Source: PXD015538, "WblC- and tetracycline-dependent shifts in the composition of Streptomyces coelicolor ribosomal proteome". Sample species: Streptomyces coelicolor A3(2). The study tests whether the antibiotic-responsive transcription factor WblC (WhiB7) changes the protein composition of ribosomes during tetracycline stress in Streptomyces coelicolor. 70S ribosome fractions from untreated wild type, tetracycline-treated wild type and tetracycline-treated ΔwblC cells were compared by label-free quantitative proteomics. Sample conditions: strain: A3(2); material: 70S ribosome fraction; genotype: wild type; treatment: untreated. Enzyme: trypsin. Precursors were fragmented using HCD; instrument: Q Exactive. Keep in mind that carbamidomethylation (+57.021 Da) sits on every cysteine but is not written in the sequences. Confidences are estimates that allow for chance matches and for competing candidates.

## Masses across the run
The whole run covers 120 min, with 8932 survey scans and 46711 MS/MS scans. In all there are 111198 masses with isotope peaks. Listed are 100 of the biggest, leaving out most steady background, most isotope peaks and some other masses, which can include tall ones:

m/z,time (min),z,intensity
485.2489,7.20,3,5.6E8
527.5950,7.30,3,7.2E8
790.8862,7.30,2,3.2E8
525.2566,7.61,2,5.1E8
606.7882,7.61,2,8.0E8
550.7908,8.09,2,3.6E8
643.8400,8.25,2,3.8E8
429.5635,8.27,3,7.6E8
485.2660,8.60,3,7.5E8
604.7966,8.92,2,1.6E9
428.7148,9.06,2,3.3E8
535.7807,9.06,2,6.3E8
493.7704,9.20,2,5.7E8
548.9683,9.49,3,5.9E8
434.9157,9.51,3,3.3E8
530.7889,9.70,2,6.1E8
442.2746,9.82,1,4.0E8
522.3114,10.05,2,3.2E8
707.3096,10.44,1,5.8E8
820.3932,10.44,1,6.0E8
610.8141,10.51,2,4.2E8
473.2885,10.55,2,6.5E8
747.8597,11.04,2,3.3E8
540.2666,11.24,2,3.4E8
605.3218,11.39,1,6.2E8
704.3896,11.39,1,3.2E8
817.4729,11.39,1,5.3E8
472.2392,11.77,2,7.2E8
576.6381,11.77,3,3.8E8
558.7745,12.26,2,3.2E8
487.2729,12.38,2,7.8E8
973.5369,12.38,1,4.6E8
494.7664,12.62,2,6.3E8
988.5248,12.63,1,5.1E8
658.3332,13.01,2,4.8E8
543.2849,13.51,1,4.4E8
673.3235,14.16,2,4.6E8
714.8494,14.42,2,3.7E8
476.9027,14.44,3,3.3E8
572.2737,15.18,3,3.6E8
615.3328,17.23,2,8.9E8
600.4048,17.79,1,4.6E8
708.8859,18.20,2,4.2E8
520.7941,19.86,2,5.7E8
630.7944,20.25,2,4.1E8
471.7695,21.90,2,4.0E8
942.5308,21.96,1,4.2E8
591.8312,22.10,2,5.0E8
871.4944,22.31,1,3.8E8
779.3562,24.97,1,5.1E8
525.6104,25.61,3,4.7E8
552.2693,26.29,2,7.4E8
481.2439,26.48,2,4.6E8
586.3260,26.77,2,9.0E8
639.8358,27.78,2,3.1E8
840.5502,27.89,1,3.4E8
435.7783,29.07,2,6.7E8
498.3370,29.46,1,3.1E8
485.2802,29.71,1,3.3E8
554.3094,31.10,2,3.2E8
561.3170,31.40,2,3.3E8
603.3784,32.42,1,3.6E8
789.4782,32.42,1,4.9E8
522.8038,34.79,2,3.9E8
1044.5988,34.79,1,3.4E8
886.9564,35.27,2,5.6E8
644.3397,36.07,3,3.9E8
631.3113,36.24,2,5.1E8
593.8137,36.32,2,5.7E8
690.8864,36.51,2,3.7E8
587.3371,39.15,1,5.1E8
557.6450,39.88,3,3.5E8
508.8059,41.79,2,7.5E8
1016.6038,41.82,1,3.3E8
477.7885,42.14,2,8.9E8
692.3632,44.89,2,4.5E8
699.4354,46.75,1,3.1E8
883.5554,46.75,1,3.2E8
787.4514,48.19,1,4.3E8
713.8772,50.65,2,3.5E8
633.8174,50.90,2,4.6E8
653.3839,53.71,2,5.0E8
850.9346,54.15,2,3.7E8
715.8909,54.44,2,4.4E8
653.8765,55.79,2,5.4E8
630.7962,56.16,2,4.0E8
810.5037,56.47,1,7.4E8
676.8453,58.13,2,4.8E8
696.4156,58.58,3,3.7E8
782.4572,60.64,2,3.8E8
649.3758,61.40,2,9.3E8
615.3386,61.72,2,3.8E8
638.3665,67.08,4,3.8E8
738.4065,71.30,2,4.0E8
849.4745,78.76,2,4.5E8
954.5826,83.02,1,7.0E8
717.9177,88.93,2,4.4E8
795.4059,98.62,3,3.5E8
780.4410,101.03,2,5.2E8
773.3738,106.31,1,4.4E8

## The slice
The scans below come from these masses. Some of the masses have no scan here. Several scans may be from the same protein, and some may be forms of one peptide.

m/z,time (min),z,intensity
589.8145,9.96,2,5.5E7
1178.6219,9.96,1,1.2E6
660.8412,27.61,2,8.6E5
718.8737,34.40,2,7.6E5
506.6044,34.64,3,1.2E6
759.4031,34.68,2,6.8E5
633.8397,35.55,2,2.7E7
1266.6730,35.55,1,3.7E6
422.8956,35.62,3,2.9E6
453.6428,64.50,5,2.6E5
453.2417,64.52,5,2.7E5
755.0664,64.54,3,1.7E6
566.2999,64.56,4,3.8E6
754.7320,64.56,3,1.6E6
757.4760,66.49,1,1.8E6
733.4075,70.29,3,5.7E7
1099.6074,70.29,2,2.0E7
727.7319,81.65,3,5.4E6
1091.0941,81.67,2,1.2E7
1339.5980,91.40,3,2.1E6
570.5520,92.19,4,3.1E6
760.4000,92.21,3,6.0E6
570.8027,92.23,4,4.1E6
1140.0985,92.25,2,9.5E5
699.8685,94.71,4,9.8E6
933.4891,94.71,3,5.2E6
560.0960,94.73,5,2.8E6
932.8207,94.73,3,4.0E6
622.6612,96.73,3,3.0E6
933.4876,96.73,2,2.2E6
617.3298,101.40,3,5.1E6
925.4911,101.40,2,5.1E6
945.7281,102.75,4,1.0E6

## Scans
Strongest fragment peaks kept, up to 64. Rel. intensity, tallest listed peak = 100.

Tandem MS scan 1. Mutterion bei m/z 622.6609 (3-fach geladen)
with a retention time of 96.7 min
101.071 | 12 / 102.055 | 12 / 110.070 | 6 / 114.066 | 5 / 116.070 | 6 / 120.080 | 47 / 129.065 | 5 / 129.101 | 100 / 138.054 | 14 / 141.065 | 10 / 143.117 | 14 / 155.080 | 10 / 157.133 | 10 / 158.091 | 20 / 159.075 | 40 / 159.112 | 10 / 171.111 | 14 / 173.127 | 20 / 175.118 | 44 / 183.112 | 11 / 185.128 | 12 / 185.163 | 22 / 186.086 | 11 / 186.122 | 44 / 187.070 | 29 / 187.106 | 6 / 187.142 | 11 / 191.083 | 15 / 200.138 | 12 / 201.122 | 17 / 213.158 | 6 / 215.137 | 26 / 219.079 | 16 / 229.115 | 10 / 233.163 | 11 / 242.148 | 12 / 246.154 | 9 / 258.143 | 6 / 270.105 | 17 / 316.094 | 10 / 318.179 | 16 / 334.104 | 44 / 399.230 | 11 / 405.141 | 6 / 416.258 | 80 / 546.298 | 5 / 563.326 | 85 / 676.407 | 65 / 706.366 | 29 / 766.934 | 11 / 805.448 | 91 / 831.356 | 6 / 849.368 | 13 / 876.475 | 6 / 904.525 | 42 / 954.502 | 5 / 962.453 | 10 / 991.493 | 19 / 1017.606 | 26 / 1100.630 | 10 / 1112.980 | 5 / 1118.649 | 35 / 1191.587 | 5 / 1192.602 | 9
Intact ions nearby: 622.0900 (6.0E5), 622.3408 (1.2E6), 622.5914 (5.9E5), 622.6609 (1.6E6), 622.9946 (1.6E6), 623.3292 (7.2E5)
Interpreted peaks: {"y1 +R": 175.12, "y2 +A": 246.15, "y4 +GL": 416.26, "y5 +F": 563.33, "y6 +L": 676.41, "y7 +E": 805.45, "y8 +V": 904.53, "y9 +L": 1017.61, "y10 +T": 1118.65, "y15++": 766.93, "b2 +DA": 187.07, "b3 +M[+15.9949]": 334.10, "b4 +A": 405.14, "b9": 849.37, "b10 +L": 962.45, "y1-NH3": 158.09, "y4-NH3": 399.23, "y5-NH3": 546.30, "y10-H2O": 1100.63, "b3-CH4SO": 270.11, "b3-H2O": 316.09, "b9-H2O": 831.36, "a2": 159.08, "int AG-CO": 101.07, "int AG": 129.07, "int GL-CO": 143.12, "int LA-CO": 157.13, "int GL": 171.11, "int LA": 185.13, "int LV-CO": 185.16, "int GK": 186.12, "int TL-CO": 187.14, "int AM[+15.9949]-CO": 191.08, "int VE-CO": 201.12, "int LV": 213.16, "int TL": 215.14, "int AM[+15.9949]": 219.08, "int VE": 229.12, "int GLA": 242.15, "int LFG": 318.18, "E immonium": 102.06, "F immonium": 120.08}
Proposed peptide: DAM[+15.9949]ASAGKTLVELFGLAR
ID confidence: very strong

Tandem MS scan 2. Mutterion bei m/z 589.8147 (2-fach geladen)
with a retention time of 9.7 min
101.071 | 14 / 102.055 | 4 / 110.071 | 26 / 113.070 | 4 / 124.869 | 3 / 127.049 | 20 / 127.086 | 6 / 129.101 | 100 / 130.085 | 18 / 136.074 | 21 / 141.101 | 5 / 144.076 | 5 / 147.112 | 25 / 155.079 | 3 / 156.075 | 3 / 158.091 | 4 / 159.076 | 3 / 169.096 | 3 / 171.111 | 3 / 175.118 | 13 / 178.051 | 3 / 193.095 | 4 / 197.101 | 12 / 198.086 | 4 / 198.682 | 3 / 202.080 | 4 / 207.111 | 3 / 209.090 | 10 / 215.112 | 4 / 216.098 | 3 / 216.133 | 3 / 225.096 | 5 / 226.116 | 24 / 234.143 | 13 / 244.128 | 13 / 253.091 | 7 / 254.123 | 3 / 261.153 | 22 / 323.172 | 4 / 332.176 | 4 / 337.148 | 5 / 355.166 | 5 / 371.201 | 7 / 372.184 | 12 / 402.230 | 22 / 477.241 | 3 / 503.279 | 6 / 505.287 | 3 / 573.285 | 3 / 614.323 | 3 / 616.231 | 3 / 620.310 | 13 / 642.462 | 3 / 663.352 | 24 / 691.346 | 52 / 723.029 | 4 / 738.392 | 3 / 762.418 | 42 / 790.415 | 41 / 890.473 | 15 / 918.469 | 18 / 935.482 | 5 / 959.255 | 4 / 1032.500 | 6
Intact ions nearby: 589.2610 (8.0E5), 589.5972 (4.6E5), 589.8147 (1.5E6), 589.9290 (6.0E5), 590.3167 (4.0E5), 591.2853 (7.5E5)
Interpreted peaks: {"y1 +K": 147.11, "y2 +N": 261.15, "b6": 620.31, "b7 +A": 691.35, "b8 +V": 790.42, "b9 +Q": 918.47, "y1-H2O": 129.10, "y1-NH3": 130.09, "y2-NH3": 244.13, "y3-H2O": 371.20, "y3-NH3": 372.18, "y8-H2O": 890.47, "b2-NH3": 197.10, "b3-NH3": 254.12, "a7": 663.35, "a8": 762.42, "Q immonium": 101.07, "Y immonium": 136.07}
Proposed peptide: GRGYVSAVQNK
ID confidence: very strong

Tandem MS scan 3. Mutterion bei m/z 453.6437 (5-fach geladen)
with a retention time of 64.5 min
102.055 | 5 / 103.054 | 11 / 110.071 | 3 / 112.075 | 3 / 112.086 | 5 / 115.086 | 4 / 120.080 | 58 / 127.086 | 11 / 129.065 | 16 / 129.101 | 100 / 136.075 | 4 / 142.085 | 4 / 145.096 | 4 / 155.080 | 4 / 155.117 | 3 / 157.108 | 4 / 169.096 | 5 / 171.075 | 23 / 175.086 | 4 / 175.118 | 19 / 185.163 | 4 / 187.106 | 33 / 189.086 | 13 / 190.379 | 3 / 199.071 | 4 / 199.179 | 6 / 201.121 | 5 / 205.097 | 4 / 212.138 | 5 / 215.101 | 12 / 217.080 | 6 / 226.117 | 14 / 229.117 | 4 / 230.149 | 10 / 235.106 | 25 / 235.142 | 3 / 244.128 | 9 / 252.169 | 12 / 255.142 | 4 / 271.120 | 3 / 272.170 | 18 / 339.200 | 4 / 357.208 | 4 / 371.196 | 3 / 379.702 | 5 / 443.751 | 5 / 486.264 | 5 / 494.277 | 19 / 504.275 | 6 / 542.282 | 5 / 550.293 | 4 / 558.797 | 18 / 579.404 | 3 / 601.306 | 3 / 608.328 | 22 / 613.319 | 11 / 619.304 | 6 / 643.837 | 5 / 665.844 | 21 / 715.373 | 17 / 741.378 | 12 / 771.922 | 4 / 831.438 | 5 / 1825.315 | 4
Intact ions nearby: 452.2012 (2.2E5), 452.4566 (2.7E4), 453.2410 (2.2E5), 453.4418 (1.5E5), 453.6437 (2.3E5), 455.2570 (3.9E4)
Interpreted peaks: {"y1 +R": 175.12, "y2 +P": 272.17, "y4+++ +MR": 187.11, "y6++ +QA": 379.70, "y7++ +K": 443.75, "y8++ +T": 494.28, "y9++ +E": 558.80, "y10++ +V": 608.33, "y11++ +D": 665.84, "y12++ +V": 715.37, "y13++ +I": 771.92, "b2 +TD": 217.08, "y1-H2O": 157.11, "y2-NH3": 255.14, "y4-NH3": 542.28, "y5-NH3": 613.32, "y6-NH3": 741.38, "y6-NH3++": 371.20, "y9-NH3++": 550.29, "b2-H2O": 199.07, "a2": 189.09, "int VE-CO": 201.12, "int TK-H2O": 212.14, "int VD": 215.10, "int VE": 229.12, "int TK": 230.15, "int DK": 244.13, "int DKL": 357.21, "int FDKL": 504.28, "E immonium": 102.06, "R-NH3 immonium": 112.09, "F immonium": 120.08}
Proposed peptide: TDFDKLIVDVETKQAMRPR isolated at M+2
ID confidence: very strong

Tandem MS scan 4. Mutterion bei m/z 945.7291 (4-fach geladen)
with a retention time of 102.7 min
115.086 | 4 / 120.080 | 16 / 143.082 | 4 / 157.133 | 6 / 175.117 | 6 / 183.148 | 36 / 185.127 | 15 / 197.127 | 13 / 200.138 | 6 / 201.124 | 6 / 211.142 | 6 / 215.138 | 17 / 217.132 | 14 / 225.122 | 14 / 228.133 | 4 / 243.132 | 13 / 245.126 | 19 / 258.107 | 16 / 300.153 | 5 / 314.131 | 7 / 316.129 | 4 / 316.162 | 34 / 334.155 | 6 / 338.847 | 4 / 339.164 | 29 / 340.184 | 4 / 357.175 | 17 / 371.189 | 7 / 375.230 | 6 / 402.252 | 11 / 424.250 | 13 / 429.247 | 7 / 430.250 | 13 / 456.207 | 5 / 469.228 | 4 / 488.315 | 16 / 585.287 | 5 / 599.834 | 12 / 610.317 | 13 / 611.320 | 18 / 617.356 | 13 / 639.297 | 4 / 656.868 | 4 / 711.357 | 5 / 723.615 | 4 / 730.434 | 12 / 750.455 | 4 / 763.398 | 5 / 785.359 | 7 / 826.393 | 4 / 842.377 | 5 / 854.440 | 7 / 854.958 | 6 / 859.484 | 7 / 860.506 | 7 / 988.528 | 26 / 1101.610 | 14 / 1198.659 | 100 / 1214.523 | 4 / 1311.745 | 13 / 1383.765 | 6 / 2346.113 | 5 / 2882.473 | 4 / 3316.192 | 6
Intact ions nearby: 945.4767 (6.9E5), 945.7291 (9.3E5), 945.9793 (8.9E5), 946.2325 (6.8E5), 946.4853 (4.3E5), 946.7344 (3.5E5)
Interpreted peaks: {"y1 +R": 175.12, "y3 +TV": 375.23, "y4 +L": 488.32, "y5 +E": 617.36, "y6 +L": 730.43, "y7 +E": 859.48, "y7++": 430.25, "y8 +E": 988.53, "y9 +I": 1101.61, "y10 +P": 1198.66, "y10++": 599.83, "y11 +L": 1311.75, "b2 +EL": 243.13, "b3 +N": 357.18, "b5 +ID": 585.29, "b7 +AE": 785.36, "b8 +G": 842.38, "b2-H2O": 225.12, "b3-H2O": 339.16, "b6-NH3": 639.30, "a2": 215.14, "int AA-CO": 115.09, "int AA": 143.08, "int AL-CO": 157.13, "int LP-CO": 183.15, "int AL": 185.13, "int LN-CO": 200.14, "int TV": 201.12, "int LP": 211.14, "int LN": 228.13, "int AEG": 258.11, "int IDA": 300.15, "int PTD": 314.13, "int PIE": 340.18, "int AEGI": 371.19, "int PTDAA": 456.21, "int PIEE": 469.23}
Proposed peptide: ELNIDAEGIDM[+15.9949]GPSPTDAALAADLALPIEELELTVR isolated at M+1
ID confidence: strong

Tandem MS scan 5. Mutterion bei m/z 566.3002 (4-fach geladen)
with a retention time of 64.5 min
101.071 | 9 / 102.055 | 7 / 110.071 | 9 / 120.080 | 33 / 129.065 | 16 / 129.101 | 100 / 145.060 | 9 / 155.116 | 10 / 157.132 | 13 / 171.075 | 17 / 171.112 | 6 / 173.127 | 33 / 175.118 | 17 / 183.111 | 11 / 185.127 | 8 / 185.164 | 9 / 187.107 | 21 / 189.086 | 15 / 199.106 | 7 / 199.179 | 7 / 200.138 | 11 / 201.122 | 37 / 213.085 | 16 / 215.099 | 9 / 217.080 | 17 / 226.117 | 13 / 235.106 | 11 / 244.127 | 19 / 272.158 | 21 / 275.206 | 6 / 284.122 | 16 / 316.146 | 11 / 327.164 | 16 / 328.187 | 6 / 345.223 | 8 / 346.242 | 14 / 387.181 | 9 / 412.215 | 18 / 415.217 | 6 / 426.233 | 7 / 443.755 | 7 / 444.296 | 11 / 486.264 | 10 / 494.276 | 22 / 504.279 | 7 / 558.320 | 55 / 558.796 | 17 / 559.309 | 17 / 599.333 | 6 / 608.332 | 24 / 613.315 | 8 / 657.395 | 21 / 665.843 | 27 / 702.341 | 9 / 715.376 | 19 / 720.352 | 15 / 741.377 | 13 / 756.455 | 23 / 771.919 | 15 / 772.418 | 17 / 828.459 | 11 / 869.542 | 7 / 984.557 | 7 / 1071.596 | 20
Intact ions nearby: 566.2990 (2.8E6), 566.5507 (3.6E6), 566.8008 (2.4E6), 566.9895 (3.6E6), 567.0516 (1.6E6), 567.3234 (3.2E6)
Interpreted peaks: {"y1 +R": 175.12, "y4 +MRP": 559.31, "y4+++": 187.11, "y7++ +KQA": 443.76, "y8++ +T": 494.28, "y9++ +E": 558.80, "y10++ +V": 608.33, "y11++ +D": 665.84, "y12++ +V": 715.38, "y13++ +I": 771.92, "y14++ +L": 828.46, "b2 +TD": 217.08, "b6": 720.35, "y5-NH3": 613.32, "y6-NH3": 741.38, "b6-H2O": 702.34, "a2": 189.09, "int FDKL": 504.28, "Q immonium": 101.07, "E immonium": 102.06, "F immonium": 120.08, "y13++ 13C": 772.42}
Proposed peptide: TDFDKLIVDVETKQAMRPR
ID confidence: very strong

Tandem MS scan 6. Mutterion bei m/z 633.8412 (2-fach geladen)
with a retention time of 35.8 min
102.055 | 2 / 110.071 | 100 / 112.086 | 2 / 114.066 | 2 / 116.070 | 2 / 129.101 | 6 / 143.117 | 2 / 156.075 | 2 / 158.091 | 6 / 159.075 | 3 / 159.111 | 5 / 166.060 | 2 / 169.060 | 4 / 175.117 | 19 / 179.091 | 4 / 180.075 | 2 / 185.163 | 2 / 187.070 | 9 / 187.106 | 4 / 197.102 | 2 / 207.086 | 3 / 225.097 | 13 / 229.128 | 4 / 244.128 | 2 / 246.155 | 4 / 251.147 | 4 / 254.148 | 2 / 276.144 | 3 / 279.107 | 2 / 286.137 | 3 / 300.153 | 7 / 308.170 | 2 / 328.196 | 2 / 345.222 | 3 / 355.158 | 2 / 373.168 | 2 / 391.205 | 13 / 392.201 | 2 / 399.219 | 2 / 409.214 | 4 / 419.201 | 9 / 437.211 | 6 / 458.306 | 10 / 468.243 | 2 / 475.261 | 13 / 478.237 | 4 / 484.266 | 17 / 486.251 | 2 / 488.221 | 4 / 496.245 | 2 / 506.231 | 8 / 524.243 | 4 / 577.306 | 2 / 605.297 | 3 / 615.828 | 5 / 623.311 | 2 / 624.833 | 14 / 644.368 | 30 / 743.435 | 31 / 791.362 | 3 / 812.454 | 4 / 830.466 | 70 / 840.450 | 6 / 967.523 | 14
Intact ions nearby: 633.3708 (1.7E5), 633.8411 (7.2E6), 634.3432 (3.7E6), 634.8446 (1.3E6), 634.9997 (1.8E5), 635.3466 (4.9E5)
Interpreted peaks: {"y1 +R": 175.12, "y2 +A": 246.16, "y3 +V": 345.22, "y4 +L": 458.31, "y6 +GE": 644.37, "y7 +V": 743.44, "y8 +S": 830.47, "y9 +H": 967.52, "y9++": 484.27, "b2 +EG": 187.07, "b3 +I": 300.15, "b4 +H": 437.21, "b5 +S": 524.24, "b6 +V": 623.31, "y1-NH3": 158.09, "y2-NH3": 229.13, "y3-NH3": 328.20, "y8-H2O": 812.45, "y9-H2O++": 475.26, "b2-H2O": 169.06, "b4-H2O": 419.20, "b5-H2O": 506.23, "b6-H2O": 605.30, "b8-H2O": 791.36, "a1": 102.06, "a2": 159.08, "a4": 409.21, "a5": 496.25, "precursor-H2O++": 624.83, "int SV-CO": 159.11, "int SV": 187.11, "int HS-CO": 197.10, "int HS-H2O": 207.09, "int HS": 225.10, "int SVG": 244.13, "int IH": 251.15, "int VGE": 286.14, "int GIH": 308.17, "int SVGE": 373.17, "int VGEL": 399.22, "H immonium": 110.07, "R-NH3 immonium": 112.09}
Proposed peptide: EGIHSVGELVAR
ID confidence: very strong

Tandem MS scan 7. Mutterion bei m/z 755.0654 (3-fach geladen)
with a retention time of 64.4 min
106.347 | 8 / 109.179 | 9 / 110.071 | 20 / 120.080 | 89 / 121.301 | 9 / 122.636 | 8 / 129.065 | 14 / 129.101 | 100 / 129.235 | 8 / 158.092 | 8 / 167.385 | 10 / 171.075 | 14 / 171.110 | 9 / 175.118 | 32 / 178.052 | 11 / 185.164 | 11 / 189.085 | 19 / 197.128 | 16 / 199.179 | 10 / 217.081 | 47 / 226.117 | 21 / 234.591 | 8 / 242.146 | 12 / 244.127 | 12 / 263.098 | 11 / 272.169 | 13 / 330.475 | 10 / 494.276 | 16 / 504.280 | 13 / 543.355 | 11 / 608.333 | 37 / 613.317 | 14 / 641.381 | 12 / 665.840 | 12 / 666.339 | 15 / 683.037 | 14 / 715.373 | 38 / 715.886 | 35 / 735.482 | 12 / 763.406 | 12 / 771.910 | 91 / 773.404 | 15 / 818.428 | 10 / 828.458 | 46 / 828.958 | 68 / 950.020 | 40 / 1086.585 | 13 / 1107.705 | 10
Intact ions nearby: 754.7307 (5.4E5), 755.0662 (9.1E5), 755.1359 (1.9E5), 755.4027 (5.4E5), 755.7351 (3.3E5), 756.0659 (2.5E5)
Interpreted peaks: {"y1 +R": 175.12, "y2 +P": 272.17, "y8++": 494.28, "y10++ +VE": 608.33, "y11++ +D": 665.84, "y12++ +V": 715.37, "y13++ +I": 771.91, "y14++ +L": 828.46, "y16++ +DK": 950.02, "b2 +TD": 217.08, "y1-NH3": 158.09, "y5-NH3": 613.32, "y13-NH3++": 763.41, "a2": 189.09, "int DK": 244.13, "int DF": 263.10, "int FDKL": 504.28, "F immonium": 120.08, "y11++ 13C": 666.34, "y14++ 13C": 828.96}
Proposed peptide: TDFDKLIVDVETKQAMRPR isolated at M+1
ID confidence: very strong

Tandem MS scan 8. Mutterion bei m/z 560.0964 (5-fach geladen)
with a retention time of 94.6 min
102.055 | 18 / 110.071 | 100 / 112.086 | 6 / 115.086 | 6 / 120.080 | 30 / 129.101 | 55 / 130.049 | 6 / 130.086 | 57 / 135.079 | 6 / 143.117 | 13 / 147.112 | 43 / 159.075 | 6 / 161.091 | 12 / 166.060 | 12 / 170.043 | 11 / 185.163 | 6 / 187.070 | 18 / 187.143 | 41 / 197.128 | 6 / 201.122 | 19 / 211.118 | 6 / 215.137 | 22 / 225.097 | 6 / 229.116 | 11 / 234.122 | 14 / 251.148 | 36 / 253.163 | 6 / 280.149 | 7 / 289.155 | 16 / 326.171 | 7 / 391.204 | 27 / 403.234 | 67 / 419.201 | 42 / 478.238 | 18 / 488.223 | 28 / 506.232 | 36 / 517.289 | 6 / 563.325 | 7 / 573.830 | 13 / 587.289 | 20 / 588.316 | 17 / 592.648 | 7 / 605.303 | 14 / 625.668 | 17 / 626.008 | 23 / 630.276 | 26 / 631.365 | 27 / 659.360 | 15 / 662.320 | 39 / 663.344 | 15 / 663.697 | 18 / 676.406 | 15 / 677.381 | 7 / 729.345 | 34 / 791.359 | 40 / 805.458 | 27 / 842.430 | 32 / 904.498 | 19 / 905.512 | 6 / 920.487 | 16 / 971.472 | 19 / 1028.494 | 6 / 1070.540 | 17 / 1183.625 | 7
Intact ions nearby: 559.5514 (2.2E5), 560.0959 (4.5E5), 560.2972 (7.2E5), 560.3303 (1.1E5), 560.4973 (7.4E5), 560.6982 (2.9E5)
Interpreted peaks: {"y1 +K": 147.11, "y7": 805.46, "y7++": 403.23, "y8 +D": 920.49, "y9++ +L": 517.29, "y10++ +L": 573.83, "y16+++": 592.65, "y17+++ +V": 625.67, "b2 +EG": 187.07, "y1-H2O": 129.10, "y1-NH3": 130.09, "y2-NH3": 201.12, "b4-H2O": 419.20, "b5-H2O": 506.23, "b6-H2O": 605.30, "b7-H2O": 662.32, "b8-H2O": 791.36, "a1": 102.06, "a2": 159.08, "int HS": 225.10, "int DL": 229.12, "int IH": 251.15, "H immonium": 110.07, "R-NH3 immonium": 112.09, "F immonium": 120.08, "y17+++ 13C": 626.01}
Proposed peptide: EGIHSVGELVARSEADLLDIRNFGAK
ID confidence: strong

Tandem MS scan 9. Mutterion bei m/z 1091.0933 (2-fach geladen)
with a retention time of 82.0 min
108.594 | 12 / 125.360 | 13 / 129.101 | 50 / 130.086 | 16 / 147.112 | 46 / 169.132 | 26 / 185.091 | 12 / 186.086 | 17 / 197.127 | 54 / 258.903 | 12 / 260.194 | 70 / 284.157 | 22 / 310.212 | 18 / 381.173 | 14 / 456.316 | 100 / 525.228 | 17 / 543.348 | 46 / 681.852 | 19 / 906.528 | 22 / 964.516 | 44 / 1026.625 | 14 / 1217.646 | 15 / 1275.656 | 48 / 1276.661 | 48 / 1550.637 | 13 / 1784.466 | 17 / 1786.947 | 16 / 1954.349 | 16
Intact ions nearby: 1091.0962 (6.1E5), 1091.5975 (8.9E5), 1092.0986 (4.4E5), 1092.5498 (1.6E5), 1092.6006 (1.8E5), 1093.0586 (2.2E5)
Interpreted peaks: {"y1 +K": 147.11, "y2 +L": 260.19, "y4 +PV": 456.32, "y5 +S": 543.35, "y8 +SIY": 906.53, "b5": 525.23, "b9": 964.52, "b12 +PVD": 1275.66, "b13++ +S": 681.85, "y1-H2O": 129.10, "y1-NH3": 130.09, "int PV-CO": 169.13, "int SP": 185.09, "int GQ": 186.09, "int PV": 197.13, "int SPV": 284.16, "int IPV": 310.21, "b12 13C": 1276.66}
Proposed peptide: [-17.0265]-QVGQEIGRIPVDSIYSPVLK
ID confidence: strong

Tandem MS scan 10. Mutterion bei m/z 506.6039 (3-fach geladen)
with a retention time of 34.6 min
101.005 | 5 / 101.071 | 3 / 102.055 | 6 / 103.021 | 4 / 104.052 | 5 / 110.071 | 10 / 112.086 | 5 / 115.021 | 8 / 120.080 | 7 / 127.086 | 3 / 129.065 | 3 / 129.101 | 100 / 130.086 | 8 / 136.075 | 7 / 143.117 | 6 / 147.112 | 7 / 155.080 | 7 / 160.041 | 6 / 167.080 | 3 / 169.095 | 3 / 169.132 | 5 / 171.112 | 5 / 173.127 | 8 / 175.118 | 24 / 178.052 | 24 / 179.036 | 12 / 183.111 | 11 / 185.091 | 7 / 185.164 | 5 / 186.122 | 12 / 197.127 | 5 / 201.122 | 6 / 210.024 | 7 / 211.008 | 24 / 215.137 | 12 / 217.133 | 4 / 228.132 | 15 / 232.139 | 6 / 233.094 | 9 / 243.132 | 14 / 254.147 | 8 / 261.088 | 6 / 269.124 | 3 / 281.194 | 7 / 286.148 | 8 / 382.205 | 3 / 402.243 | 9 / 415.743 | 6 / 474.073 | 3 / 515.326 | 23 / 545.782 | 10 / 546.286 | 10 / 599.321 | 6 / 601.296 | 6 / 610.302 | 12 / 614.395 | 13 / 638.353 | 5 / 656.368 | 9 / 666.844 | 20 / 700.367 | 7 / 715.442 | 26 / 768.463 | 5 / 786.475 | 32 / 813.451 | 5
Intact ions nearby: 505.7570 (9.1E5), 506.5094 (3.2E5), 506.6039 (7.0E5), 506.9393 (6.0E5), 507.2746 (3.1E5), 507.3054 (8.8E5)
Interpreted peaks: {"y1 +R": 175.12, "y2 +G": 232.14, "y7++": 415.74, "y9++ +ME": 545.78, "y10++ +E": 610.30, "y11++ +L": 666.84, "b2 +GK": 186.12, "y5-NH3": 599.32, "y6-NH3": 700.37, "y7-NH3": 813.45, "y10-H2O++": 601.30, "b2-NH3": 169.10, "b3-H2O": 281.19, "E immonium": 102.06, "M immonium": 104.05, "R-NH3 immonium": 112.09, "y9++ 13C": 546.29}
Proposed peptide: GKLEMELTVERGR
ID confidence: very strong
Likely interfering peptide: GAVATVLVQR, 2+, precursor 507.31. Ions: b2 129.07, b3 228.13, y3 402.24, y4 515.33, y5 614.40, y6 715.44, y7 786.48

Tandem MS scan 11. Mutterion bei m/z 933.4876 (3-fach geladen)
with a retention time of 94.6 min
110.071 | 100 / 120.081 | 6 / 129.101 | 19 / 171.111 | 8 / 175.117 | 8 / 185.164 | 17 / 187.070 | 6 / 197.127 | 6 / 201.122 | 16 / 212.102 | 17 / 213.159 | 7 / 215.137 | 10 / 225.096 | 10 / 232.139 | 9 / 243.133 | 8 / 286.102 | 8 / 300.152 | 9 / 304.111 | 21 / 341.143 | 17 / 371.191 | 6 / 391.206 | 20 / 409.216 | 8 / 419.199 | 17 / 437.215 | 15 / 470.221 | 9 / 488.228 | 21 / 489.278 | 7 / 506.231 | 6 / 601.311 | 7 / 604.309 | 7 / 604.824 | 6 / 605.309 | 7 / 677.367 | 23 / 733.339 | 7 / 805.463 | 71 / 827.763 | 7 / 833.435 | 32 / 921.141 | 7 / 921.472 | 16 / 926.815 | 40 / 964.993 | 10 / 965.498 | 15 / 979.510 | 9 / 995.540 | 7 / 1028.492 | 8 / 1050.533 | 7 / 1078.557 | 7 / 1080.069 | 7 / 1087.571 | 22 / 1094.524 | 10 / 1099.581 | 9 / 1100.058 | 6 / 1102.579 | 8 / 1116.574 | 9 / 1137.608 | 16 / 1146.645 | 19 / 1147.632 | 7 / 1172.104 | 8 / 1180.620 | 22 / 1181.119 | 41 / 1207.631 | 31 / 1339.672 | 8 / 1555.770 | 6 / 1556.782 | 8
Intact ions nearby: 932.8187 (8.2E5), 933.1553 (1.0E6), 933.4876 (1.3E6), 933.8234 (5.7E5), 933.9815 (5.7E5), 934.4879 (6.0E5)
Interpreted peaks: {"y7": 805.46, "y10 +LLD": 1146.65, "y20++": 1087.57, "y22++ +SV": 1180.62, "b2 +EG": 187.07, "b3 +I": 300.15, "b4 +H": 437.22, "y1-H2O": 129.10, "y2-NH3": 201.12, "y20-H2O++": 1078.56, "y22-NH3++": 1172.10, "b4-H2O": 419.20, "b5-H2O": 506.23, "a4": 409.22, "precursor-H2O+++": 926.82, "H immonium": 110.07, "F immonium": 120.08, "y22++ 13C": 1181.12}
Proposed peptide: EGIHSVGELVARSEADLLDIRNFGAK isolated at M+2
ID confidence: weak

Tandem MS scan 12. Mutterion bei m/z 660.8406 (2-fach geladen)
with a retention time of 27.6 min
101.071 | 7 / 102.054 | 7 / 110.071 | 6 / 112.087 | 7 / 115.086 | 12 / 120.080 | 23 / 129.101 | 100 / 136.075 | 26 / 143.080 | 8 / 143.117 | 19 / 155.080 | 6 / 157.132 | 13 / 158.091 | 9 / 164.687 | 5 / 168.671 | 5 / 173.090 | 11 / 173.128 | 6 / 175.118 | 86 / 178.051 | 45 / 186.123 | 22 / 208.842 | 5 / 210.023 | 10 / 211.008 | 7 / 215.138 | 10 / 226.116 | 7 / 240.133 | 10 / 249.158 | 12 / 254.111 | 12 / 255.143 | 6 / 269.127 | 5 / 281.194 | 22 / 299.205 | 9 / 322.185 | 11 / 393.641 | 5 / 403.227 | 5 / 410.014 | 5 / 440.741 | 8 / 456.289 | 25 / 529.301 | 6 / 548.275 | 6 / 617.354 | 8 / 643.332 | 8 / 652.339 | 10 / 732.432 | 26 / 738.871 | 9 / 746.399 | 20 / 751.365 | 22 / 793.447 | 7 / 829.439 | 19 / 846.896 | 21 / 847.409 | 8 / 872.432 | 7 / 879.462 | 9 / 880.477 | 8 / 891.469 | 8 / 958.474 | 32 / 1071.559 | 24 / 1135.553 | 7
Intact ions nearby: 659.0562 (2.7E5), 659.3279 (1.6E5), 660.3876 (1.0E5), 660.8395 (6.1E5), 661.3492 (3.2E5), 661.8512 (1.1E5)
Interpreted peaks: {"y1 +R": 175.12, "y3 +VE": 403.23, "y5 +LT": 617.35, "y6 +E": 746.40, "y9 +LEM[+15.9949]": 1135.55, "b2 +GK": 186.12, "b3 +L": 299.21, "y1-NH3": 158.09, "y7-CH4SO": 829.44, "y8-CH4SO": 958.47, "y9-CH4SO": 1071.56, "b3-H2O": 281.19, "E immonium": 102.05, "R-NH3 immonium": 112.09}
Proposed peptide: GKLEM[+15.9949]ELTVER
ID confidence: very strong

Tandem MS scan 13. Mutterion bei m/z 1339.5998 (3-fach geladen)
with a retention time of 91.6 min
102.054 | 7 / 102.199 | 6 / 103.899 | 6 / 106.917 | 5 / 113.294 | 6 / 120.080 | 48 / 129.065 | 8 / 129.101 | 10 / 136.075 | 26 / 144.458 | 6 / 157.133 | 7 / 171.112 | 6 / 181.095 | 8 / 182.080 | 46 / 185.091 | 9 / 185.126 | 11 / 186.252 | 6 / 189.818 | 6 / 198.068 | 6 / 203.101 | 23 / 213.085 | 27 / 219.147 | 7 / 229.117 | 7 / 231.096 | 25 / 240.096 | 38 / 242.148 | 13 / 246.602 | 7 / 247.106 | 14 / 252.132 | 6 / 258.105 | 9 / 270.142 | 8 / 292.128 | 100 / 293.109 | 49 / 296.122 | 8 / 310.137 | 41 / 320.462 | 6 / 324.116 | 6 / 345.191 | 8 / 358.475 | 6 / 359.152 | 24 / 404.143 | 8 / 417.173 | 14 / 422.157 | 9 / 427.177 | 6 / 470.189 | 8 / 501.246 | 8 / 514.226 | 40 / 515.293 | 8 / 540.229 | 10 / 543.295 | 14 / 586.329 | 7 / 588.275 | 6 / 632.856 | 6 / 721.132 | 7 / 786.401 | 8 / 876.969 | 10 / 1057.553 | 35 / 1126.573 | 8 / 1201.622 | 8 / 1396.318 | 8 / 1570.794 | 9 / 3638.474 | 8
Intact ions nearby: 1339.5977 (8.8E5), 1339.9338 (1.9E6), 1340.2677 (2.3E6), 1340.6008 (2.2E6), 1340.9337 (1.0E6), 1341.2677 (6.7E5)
Interpreted peaks: {"y1 +Y": 182.08, "y2 +Q": 310.14, "y4 +TE": 540.23, "b2 +LA": 185.13, "b3 +G": 242.15, "b6 +MGL": 543.30, "b11": 1057.55, "b16": 1570.79, "y2-H2O": 292.13, "y2-NH3": 293.11, "y3-NH3": 422.16, "a2": 157.13, "a6": 515.29, "int PPG": 252.13, "int AAD": 258.11, "int PTA": 270.14, "int TEQ": 359.15, "int PGFD": 417.17, "int PPGFD": 514.23, "E immonium": 102.05, "F immonium": 120.08, "Y immonium": 136.08}
Proposed peptide: LAGMGLALKDSPPGFDPTAAADAFGADDDADAGFVETEQY
ID confidence: weak

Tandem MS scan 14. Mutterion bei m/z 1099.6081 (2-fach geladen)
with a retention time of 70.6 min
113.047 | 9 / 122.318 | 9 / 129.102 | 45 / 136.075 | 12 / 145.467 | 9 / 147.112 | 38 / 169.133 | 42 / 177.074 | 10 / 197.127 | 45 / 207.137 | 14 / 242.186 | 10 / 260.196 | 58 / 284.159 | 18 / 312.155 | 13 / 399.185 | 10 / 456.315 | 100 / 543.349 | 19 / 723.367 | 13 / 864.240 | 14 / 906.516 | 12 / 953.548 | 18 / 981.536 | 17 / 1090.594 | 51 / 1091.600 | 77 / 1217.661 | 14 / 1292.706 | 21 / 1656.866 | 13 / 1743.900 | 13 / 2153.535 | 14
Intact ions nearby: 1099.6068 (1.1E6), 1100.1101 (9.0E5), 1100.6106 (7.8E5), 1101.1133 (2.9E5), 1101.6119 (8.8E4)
Relative to scan 9, the neutral mass is about 17.03 Da heavier. Recurring here: scan 9's y1, y2, y4, y5 and y8. Shifted by that mass: scan 9's b9 to 981.54, b12 to 1292.71.
Interpreted peaks: {"y1 +K": 147.11, "y2 +L": 260.20, "y4 +PV": 456.32, "y5 +S": 543.35, "y8 +SIY": 906.52, "y11 +PVD": 1217.66, "b9": 981.54, "b12 +PVD": 1292.71, "y1-H2O": 129.10, "y2-H2O": 242.19, "a9": 953.55, "precursor-H2O++": 1090.59, "int PV-CO": 169.13, "int PV": 197.13, "int SPV": 284.16, "int PVD": 312.16, "int PVDS": 399.19, "Y immonium": 136.08}
Proposed peptide: QVGQEIGRIPVDSIYSPVLK
ID confidence: strong

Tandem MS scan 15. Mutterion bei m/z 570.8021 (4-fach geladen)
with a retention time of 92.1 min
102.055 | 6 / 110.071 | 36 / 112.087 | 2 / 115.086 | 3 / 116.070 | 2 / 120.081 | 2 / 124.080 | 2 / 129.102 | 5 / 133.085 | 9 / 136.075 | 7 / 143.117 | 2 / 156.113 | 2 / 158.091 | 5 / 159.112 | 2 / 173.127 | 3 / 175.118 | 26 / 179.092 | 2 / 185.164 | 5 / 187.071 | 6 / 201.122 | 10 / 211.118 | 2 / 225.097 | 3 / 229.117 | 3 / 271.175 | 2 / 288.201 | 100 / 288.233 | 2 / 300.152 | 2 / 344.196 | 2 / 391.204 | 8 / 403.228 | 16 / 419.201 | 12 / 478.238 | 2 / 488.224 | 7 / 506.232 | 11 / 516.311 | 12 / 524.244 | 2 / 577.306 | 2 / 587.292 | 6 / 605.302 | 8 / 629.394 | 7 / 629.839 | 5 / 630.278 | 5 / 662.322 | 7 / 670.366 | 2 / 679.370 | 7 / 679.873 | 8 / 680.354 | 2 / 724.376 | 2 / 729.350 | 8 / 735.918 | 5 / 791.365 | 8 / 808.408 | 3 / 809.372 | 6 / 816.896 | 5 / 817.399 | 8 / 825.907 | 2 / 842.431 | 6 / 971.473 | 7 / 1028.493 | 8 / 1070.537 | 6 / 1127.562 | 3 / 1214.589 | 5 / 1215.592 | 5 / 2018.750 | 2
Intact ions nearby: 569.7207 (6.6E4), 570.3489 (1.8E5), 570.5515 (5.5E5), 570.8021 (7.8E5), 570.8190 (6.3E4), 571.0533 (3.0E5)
Interpreted peaks: {"y1 +R": 175.12, "y2 +I": 288.20, "y3 +D": 403.23, "y4 +L": 516.31, "y5 +L": 629.39, "y11++": 629.84, "y12++ +V": 679.37, "y13++ +L": 735.92, "b2 +EG": 187.07, "b3 +I": 300.15, "b5 +HS": 524.24, "b8 +VGE": 809.37, "b16++": 825.91, "y1-NH3": 158.09, "y2-NH3": 271.18, "y12-H2O++": 670.37, "b4-H2O": 419.20, "b5-H2O": 506.23, "b6-H2O": 605.30, "b7-H2O": 662.32, "b8-H2O": 791.37, "b16-H2O++": 816.90, "b16-NH3++": 817.40, "a1": 102.06, "int DL-CO": 201.12, "int HS": 225.10, "int DL": 229.12, "H immonium": 110.07, "R-NH3 immonium": 112.09, "y12++ 13C": 679.87}
Proposed peptide: EGIHSVGELVARSEADLLDIR isolated at M+1
ID confidence: very strong

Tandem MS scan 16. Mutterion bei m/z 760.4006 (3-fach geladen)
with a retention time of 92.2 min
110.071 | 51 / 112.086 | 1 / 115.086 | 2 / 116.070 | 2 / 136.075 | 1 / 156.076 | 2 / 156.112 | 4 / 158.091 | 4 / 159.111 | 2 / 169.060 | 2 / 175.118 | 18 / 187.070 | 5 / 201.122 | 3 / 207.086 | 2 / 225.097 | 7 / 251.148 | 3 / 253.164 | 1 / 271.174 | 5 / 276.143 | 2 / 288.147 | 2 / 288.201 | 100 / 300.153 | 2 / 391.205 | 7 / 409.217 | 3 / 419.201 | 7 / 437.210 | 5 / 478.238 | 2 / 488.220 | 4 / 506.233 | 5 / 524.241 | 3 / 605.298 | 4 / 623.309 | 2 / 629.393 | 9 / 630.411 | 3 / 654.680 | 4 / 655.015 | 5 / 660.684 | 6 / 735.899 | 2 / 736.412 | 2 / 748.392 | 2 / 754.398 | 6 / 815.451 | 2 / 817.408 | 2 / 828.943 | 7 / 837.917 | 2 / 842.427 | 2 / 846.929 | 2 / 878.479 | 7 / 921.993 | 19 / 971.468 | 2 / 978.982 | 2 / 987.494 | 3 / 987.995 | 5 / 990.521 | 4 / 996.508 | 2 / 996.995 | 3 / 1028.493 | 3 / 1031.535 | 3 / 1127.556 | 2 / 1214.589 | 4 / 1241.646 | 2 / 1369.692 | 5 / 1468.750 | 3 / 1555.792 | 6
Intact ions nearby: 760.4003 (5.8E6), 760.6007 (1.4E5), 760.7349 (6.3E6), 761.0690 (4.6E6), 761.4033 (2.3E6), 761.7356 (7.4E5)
Relative to scan 6, the neutral mass is about 1012.51 Da heavier. The peaks in common include scan 6's b2, b3, b4, b5, b6 and y1. Shifted by that mass, divided by the ion's charge: scan 6's y9++ to 990.52 (y18++ here).
Interpreted peaks: {"y1 +R": 175.12, "y2 +I": 288.20, "y5 +LLD": 629.39, "y7 +AD": 815.45, "y9 +SE": 1031.54, "y15++": 828.94, "y16++ +V": 878.48, "y17++ +S": 921.99, "y18++ +H": 990.52, "y18+++": 660.68, "b2 +EG": 187.07, "b3 +I": 300.15, "b4 +H": 437.21, "b5 +S": 524.24, "b6 +V": 623.31, "y1-NH3": 158.09, "y2-NH3": 271.17, "y11-NH3": 1241.65, "b2-H2O": 169.06, "b4-H2O": 419.20, "b5-H2O": 506.23, "b6-H2O": 605.30, "b19-H2O++": 987.49, "a4": 409.22, "precursor-H2O+++": 754.40, "int HS-H2O": 207.09, "int HS": 225.10, "int IH": 251.15, "H immonium": 110.07, "R-NH3 immonium": 112.09, "b19-H2O++ 13C": 988.00}
Proposed peptide: EGIHSVGELVARSEADLLDIR
ID confidence: very strong

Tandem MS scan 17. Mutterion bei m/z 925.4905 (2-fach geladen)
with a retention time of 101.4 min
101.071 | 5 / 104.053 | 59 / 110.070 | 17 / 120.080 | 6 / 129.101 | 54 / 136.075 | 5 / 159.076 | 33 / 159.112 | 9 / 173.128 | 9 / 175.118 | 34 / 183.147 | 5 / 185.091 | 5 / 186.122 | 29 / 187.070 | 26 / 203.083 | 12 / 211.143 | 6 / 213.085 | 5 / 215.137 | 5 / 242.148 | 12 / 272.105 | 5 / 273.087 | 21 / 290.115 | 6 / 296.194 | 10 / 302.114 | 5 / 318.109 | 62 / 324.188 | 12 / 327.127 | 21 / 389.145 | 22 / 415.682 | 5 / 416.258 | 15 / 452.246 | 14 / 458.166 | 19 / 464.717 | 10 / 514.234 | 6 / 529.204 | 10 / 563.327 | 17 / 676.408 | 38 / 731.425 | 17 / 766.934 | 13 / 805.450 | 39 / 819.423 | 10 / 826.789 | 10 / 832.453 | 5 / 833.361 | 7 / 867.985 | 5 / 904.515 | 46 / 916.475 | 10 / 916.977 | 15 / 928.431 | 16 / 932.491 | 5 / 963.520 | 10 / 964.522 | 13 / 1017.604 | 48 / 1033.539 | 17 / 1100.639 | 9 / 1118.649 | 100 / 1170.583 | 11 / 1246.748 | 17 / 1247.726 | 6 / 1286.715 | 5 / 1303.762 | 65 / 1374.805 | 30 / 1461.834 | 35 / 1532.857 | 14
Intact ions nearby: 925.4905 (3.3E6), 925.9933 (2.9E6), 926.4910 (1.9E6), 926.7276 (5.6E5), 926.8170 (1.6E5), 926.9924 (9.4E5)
Compared with scan 1, this peptide measures about 15.99 Da lighter. Shared peaks include that scan's y4, y5, y6, y7, y8, y9, y10 and y15++. Moved by the same mass: that scan's b3 to 318.11, b4 to 389.15.
Interpreted peaks: {"y1 +R": 175.12, "y4 +GLA": 416.26, "y5 +F": 563.33, "y6 +L": 676.41, "y7 +E": 805.45, "y8 +V": 904.52, "y9 +L": 1017.60, "y10 +T": 1118.65, "y11 +K": 1246.75, "y12 +G": 1303.76, "y13 +A": 1374.81, "y14 +S": 1461.83, "y14++": 731.43, "y15 +A": 1532.86, "y15++": 766.93, "y16++ +M": 832.45, "y17++ +A": 867.99, "b2 +DA": 187.07, "b3 +M": 318.11, "b4 +A": 389.15, "y10-H2O": 1100.64, "b5-H2O": 458.17, "b6-H2O": 529.20, "a2": 159.08, "a3": 290.12, "precursor-H2O++": 916.48, "precursor-NH3++": 916.98, "int GK": 186.12, "int AM": 203.08, "int TL": 215.14, "int GLA": 242.15, "M immonium": 104.05, "F immonium": 120.08}
Proposed peptide: DAMASAGKTLVELFGLAR
ID confidence: very strong

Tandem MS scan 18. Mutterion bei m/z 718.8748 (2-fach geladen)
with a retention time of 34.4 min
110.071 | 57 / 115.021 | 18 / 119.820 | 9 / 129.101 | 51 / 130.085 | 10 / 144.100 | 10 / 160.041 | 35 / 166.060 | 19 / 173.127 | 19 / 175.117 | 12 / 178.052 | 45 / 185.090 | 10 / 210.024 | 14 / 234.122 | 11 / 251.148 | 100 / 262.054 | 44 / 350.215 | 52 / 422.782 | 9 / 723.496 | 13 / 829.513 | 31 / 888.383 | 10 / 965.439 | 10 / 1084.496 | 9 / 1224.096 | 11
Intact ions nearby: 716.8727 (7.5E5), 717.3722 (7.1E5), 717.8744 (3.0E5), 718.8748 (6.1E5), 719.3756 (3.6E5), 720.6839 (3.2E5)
Interpreted peaks: none made
Proposed peptide: no reliable match

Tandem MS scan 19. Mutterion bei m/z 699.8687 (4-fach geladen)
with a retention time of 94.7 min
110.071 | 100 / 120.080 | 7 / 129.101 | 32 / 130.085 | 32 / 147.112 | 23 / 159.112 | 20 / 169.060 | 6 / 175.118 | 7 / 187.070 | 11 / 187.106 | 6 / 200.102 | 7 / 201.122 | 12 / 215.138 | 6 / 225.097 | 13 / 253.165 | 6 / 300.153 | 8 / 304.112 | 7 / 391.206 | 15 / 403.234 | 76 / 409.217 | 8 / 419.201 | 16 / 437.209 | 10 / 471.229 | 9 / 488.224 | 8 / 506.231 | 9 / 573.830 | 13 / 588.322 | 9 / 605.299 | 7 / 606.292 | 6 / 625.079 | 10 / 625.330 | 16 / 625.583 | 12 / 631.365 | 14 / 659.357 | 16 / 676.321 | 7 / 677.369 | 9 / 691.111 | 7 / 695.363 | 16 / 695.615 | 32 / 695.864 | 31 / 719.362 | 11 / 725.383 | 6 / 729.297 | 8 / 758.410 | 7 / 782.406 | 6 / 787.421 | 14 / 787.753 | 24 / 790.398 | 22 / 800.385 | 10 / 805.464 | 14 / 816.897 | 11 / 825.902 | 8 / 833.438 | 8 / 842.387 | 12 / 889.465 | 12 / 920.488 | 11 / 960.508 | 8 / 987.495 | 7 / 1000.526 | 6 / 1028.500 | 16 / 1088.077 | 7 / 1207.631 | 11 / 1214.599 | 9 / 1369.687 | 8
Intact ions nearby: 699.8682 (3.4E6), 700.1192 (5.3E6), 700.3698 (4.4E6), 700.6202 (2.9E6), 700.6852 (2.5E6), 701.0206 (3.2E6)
The same neutral mass as scan 8, in a different charge state and at about the same time. The peaks in common include scan 8's b2, y1, y7, y7++, y8 and y10++.
Interpreted peaks: {"y1 +K": 147.11, "y7": 805.46, "y7++": 403.23, "y8 +D": 920.49, "y10++ +LL": 573.83, "y20+++": 725.38, "y21+++ +V": 758.41, "y22+++ +S": 787.42, "y23++++ +H": 625.08, "b2 +EG": 187.07, "b3 +I": 300.15, "b4 +H": 437.21, "b16++": 825.90, "y1-H2O": 129.10, "y1-NH3": 130.09, "y2-NH3": 201.12, "b2-H2O": 169.06, "b4-H2O": 419.20, "b5-H2O": 506.23, "b6-H2O": 605.30, "b16-H2O++": 816.90, "b19-H2O++": 987.50, "a4": 409.22, "precursor-H2O++++": 695.36, "precursor-NH3++++": 695.62, "int SV-CO": 159.11, "int SV": 187.11, "int HS": 225.10, "H immonium": 110.07, "F immonium": 120.08, "y23++++ 13C": 625.33, "y23++++ 13C2": 625.58, "precursor-NH3++++ 13C": 695.86, "y22+++ 13C": 787.75}
Proposed peptide: EGIHSVGELVARSEADLLDIRNFGAK
ID confidence: strong
Likely interfering peptide: SPETDAQLVAQAVAEQLSSR, 3+, precursor 700.69. Ions: y1 175.12, y6 719.36, b7 729.30, y7 790.40, b8 842.39, y8 889.47, y9 960.51

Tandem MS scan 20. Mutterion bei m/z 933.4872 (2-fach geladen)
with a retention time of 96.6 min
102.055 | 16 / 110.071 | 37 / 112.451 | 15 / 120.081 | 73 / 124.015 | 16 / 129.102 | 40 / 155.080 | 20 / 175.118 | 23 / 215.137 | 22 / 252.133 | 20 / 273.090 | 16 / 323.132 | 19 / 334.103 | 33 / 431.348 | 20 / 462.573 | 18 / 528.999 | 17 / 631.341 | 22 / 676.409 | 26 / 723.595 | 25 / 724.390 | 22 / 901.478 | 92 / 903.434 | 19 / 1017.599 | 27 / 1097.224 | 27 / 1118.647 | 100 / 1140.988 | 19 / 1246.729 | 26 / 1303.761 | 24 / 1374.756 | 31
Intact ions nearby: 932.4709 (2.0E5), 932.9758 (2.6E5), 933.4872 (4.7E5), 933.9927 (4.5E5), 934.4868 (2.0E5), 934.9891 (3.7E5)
Same neutral mass as scan 1, at another charge and at about the same time. The peaks in common include that scan's b3, y1, y6, y9 and y10.
Interpreted peaks: {"y1 +R": 175.12, "y6": 676.41, "y9 +LVE": 1017.60, "y10 +T": 1118.65, "y11 +K": 1246.73, "y12 +G": 1303.76, "b3 +DAM[+15.9949]": 334.10, "E immonium": 102.06, "F immonium": 120.08}
Proposed peptide: DAM[+15.9949]ASAGKTLVELFGLAR
ID confidence: strong

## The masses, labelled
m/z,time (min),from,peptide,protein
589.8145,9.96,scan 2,GRGYVSAVQNK,rpoA
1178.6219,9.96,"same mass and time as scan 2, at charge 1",GRGYVSAVQNK,rpoA
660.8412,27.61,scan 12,GKLEM[+15.9949]ELTVER,rpoA
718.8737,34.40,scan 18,unlabelled,-
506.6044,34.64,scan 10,GKLEMELTVERGR,rpoA
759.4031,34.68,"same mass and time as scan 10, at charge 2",GKLEMELTVERGR,rpoA
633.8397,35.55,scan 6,EGIHSVGELVAR,rpoA
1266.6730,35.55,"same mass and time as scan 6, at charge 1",EGIHSVGELVAR,rpoA
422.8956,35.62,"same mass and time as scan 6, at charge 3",EGIHSVGELVAR,rpoA
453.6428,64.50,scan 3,TDFDKLIVDVETKQAMRPR isolated at M+2,rpoA
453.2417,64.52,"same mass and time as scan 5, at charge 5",TDFDKLIVDVETKQAMRPR,rpoA
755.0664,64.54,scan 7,TDFDKLIVDVETKQAMRPR isolated at M+1,rpoA
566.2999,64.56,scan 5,TDFDKLIVDVETKQAMRPR,rpoA
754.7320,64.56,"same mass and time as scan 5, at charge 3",TDFDKLIVDVETKQAMRPR,rpoA
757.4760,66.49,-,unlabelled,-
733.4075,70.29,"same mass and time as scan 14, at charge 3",QVGQEIGRIPVDSIYSPVLK,rpoA
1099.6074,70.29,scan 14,QVGQEIGRIPVDSIYSPVLK,rpoA
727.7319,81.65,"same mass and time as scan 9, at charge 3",[-17.0265]-QVGQEIGRIPVDSIYSPVLK,rpoA
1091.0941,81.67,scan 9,[-17.0265]-QVGQEIGRIPVDSIYSPVLK,rpoA
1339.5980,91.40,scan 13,LAGMGLALKDSPPGFDPTAAADAFGADDDADAGFVETEQY (uncertain),"rpoA, if the peptide is right"
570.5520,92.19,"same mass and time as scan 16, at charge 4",EGIHSVGELVARSEADLLDIR,rpoA
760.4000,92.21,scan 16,EGIHSVGELVARSEADLLDIR,rpoA
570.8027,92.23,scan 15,EGIHSVGELVARSEADLLDIR isolated at M+1,rpoA
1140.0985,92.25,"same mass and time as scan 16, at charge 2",EGIHSVGELVARSEADLLDIR,rpoA
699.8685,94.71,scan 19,EGIHSVGELVARSEADLLDIRNFGAK,rpoA
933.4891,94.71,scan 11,EGIHSVGELVARSEADLLDIRNFGAK isolated at M+2 (uncertain),"rpoA, if the peptide is right"
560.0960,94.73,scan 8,EGIHSVGELVARSEADLLDIRNFGAK,rpoA
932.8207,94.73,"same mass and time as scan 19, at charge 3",EGIHSVGELVARSEADLLDIRNFGAK,rpoA
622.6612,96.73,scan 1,DAM[+15.9949]ASAGKTLVELFGLAR,rpoA
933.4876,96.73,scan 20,DAM[+15.9949]ASAGKTLVELFGLAR,rpoA
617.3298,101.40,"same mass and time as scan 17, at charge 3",DAMASAGKTLVELFGLAR,rpoA
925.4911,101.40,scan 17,DAMASAGKTLVELFGLAR,rpoA
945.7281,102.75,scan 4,ELNIDAEGIDM[+15.9949]GPSPTDAALAADLALPIEELELTVR isolated at M+1,rpoA

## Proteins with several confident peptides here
- Scans 1, 2, 3, 4, 5, 6, 7, 8, 9, 10, 12, 14, 15, 16, 17, 19 and 20: 10 peptides of DNA-directed RNA polymerase subunit alpha (rpoA, P60312). These scans cover residues 132-173, 187-259 and 267-292 of its 340 residues. Scans 11 and 13 may belong here too.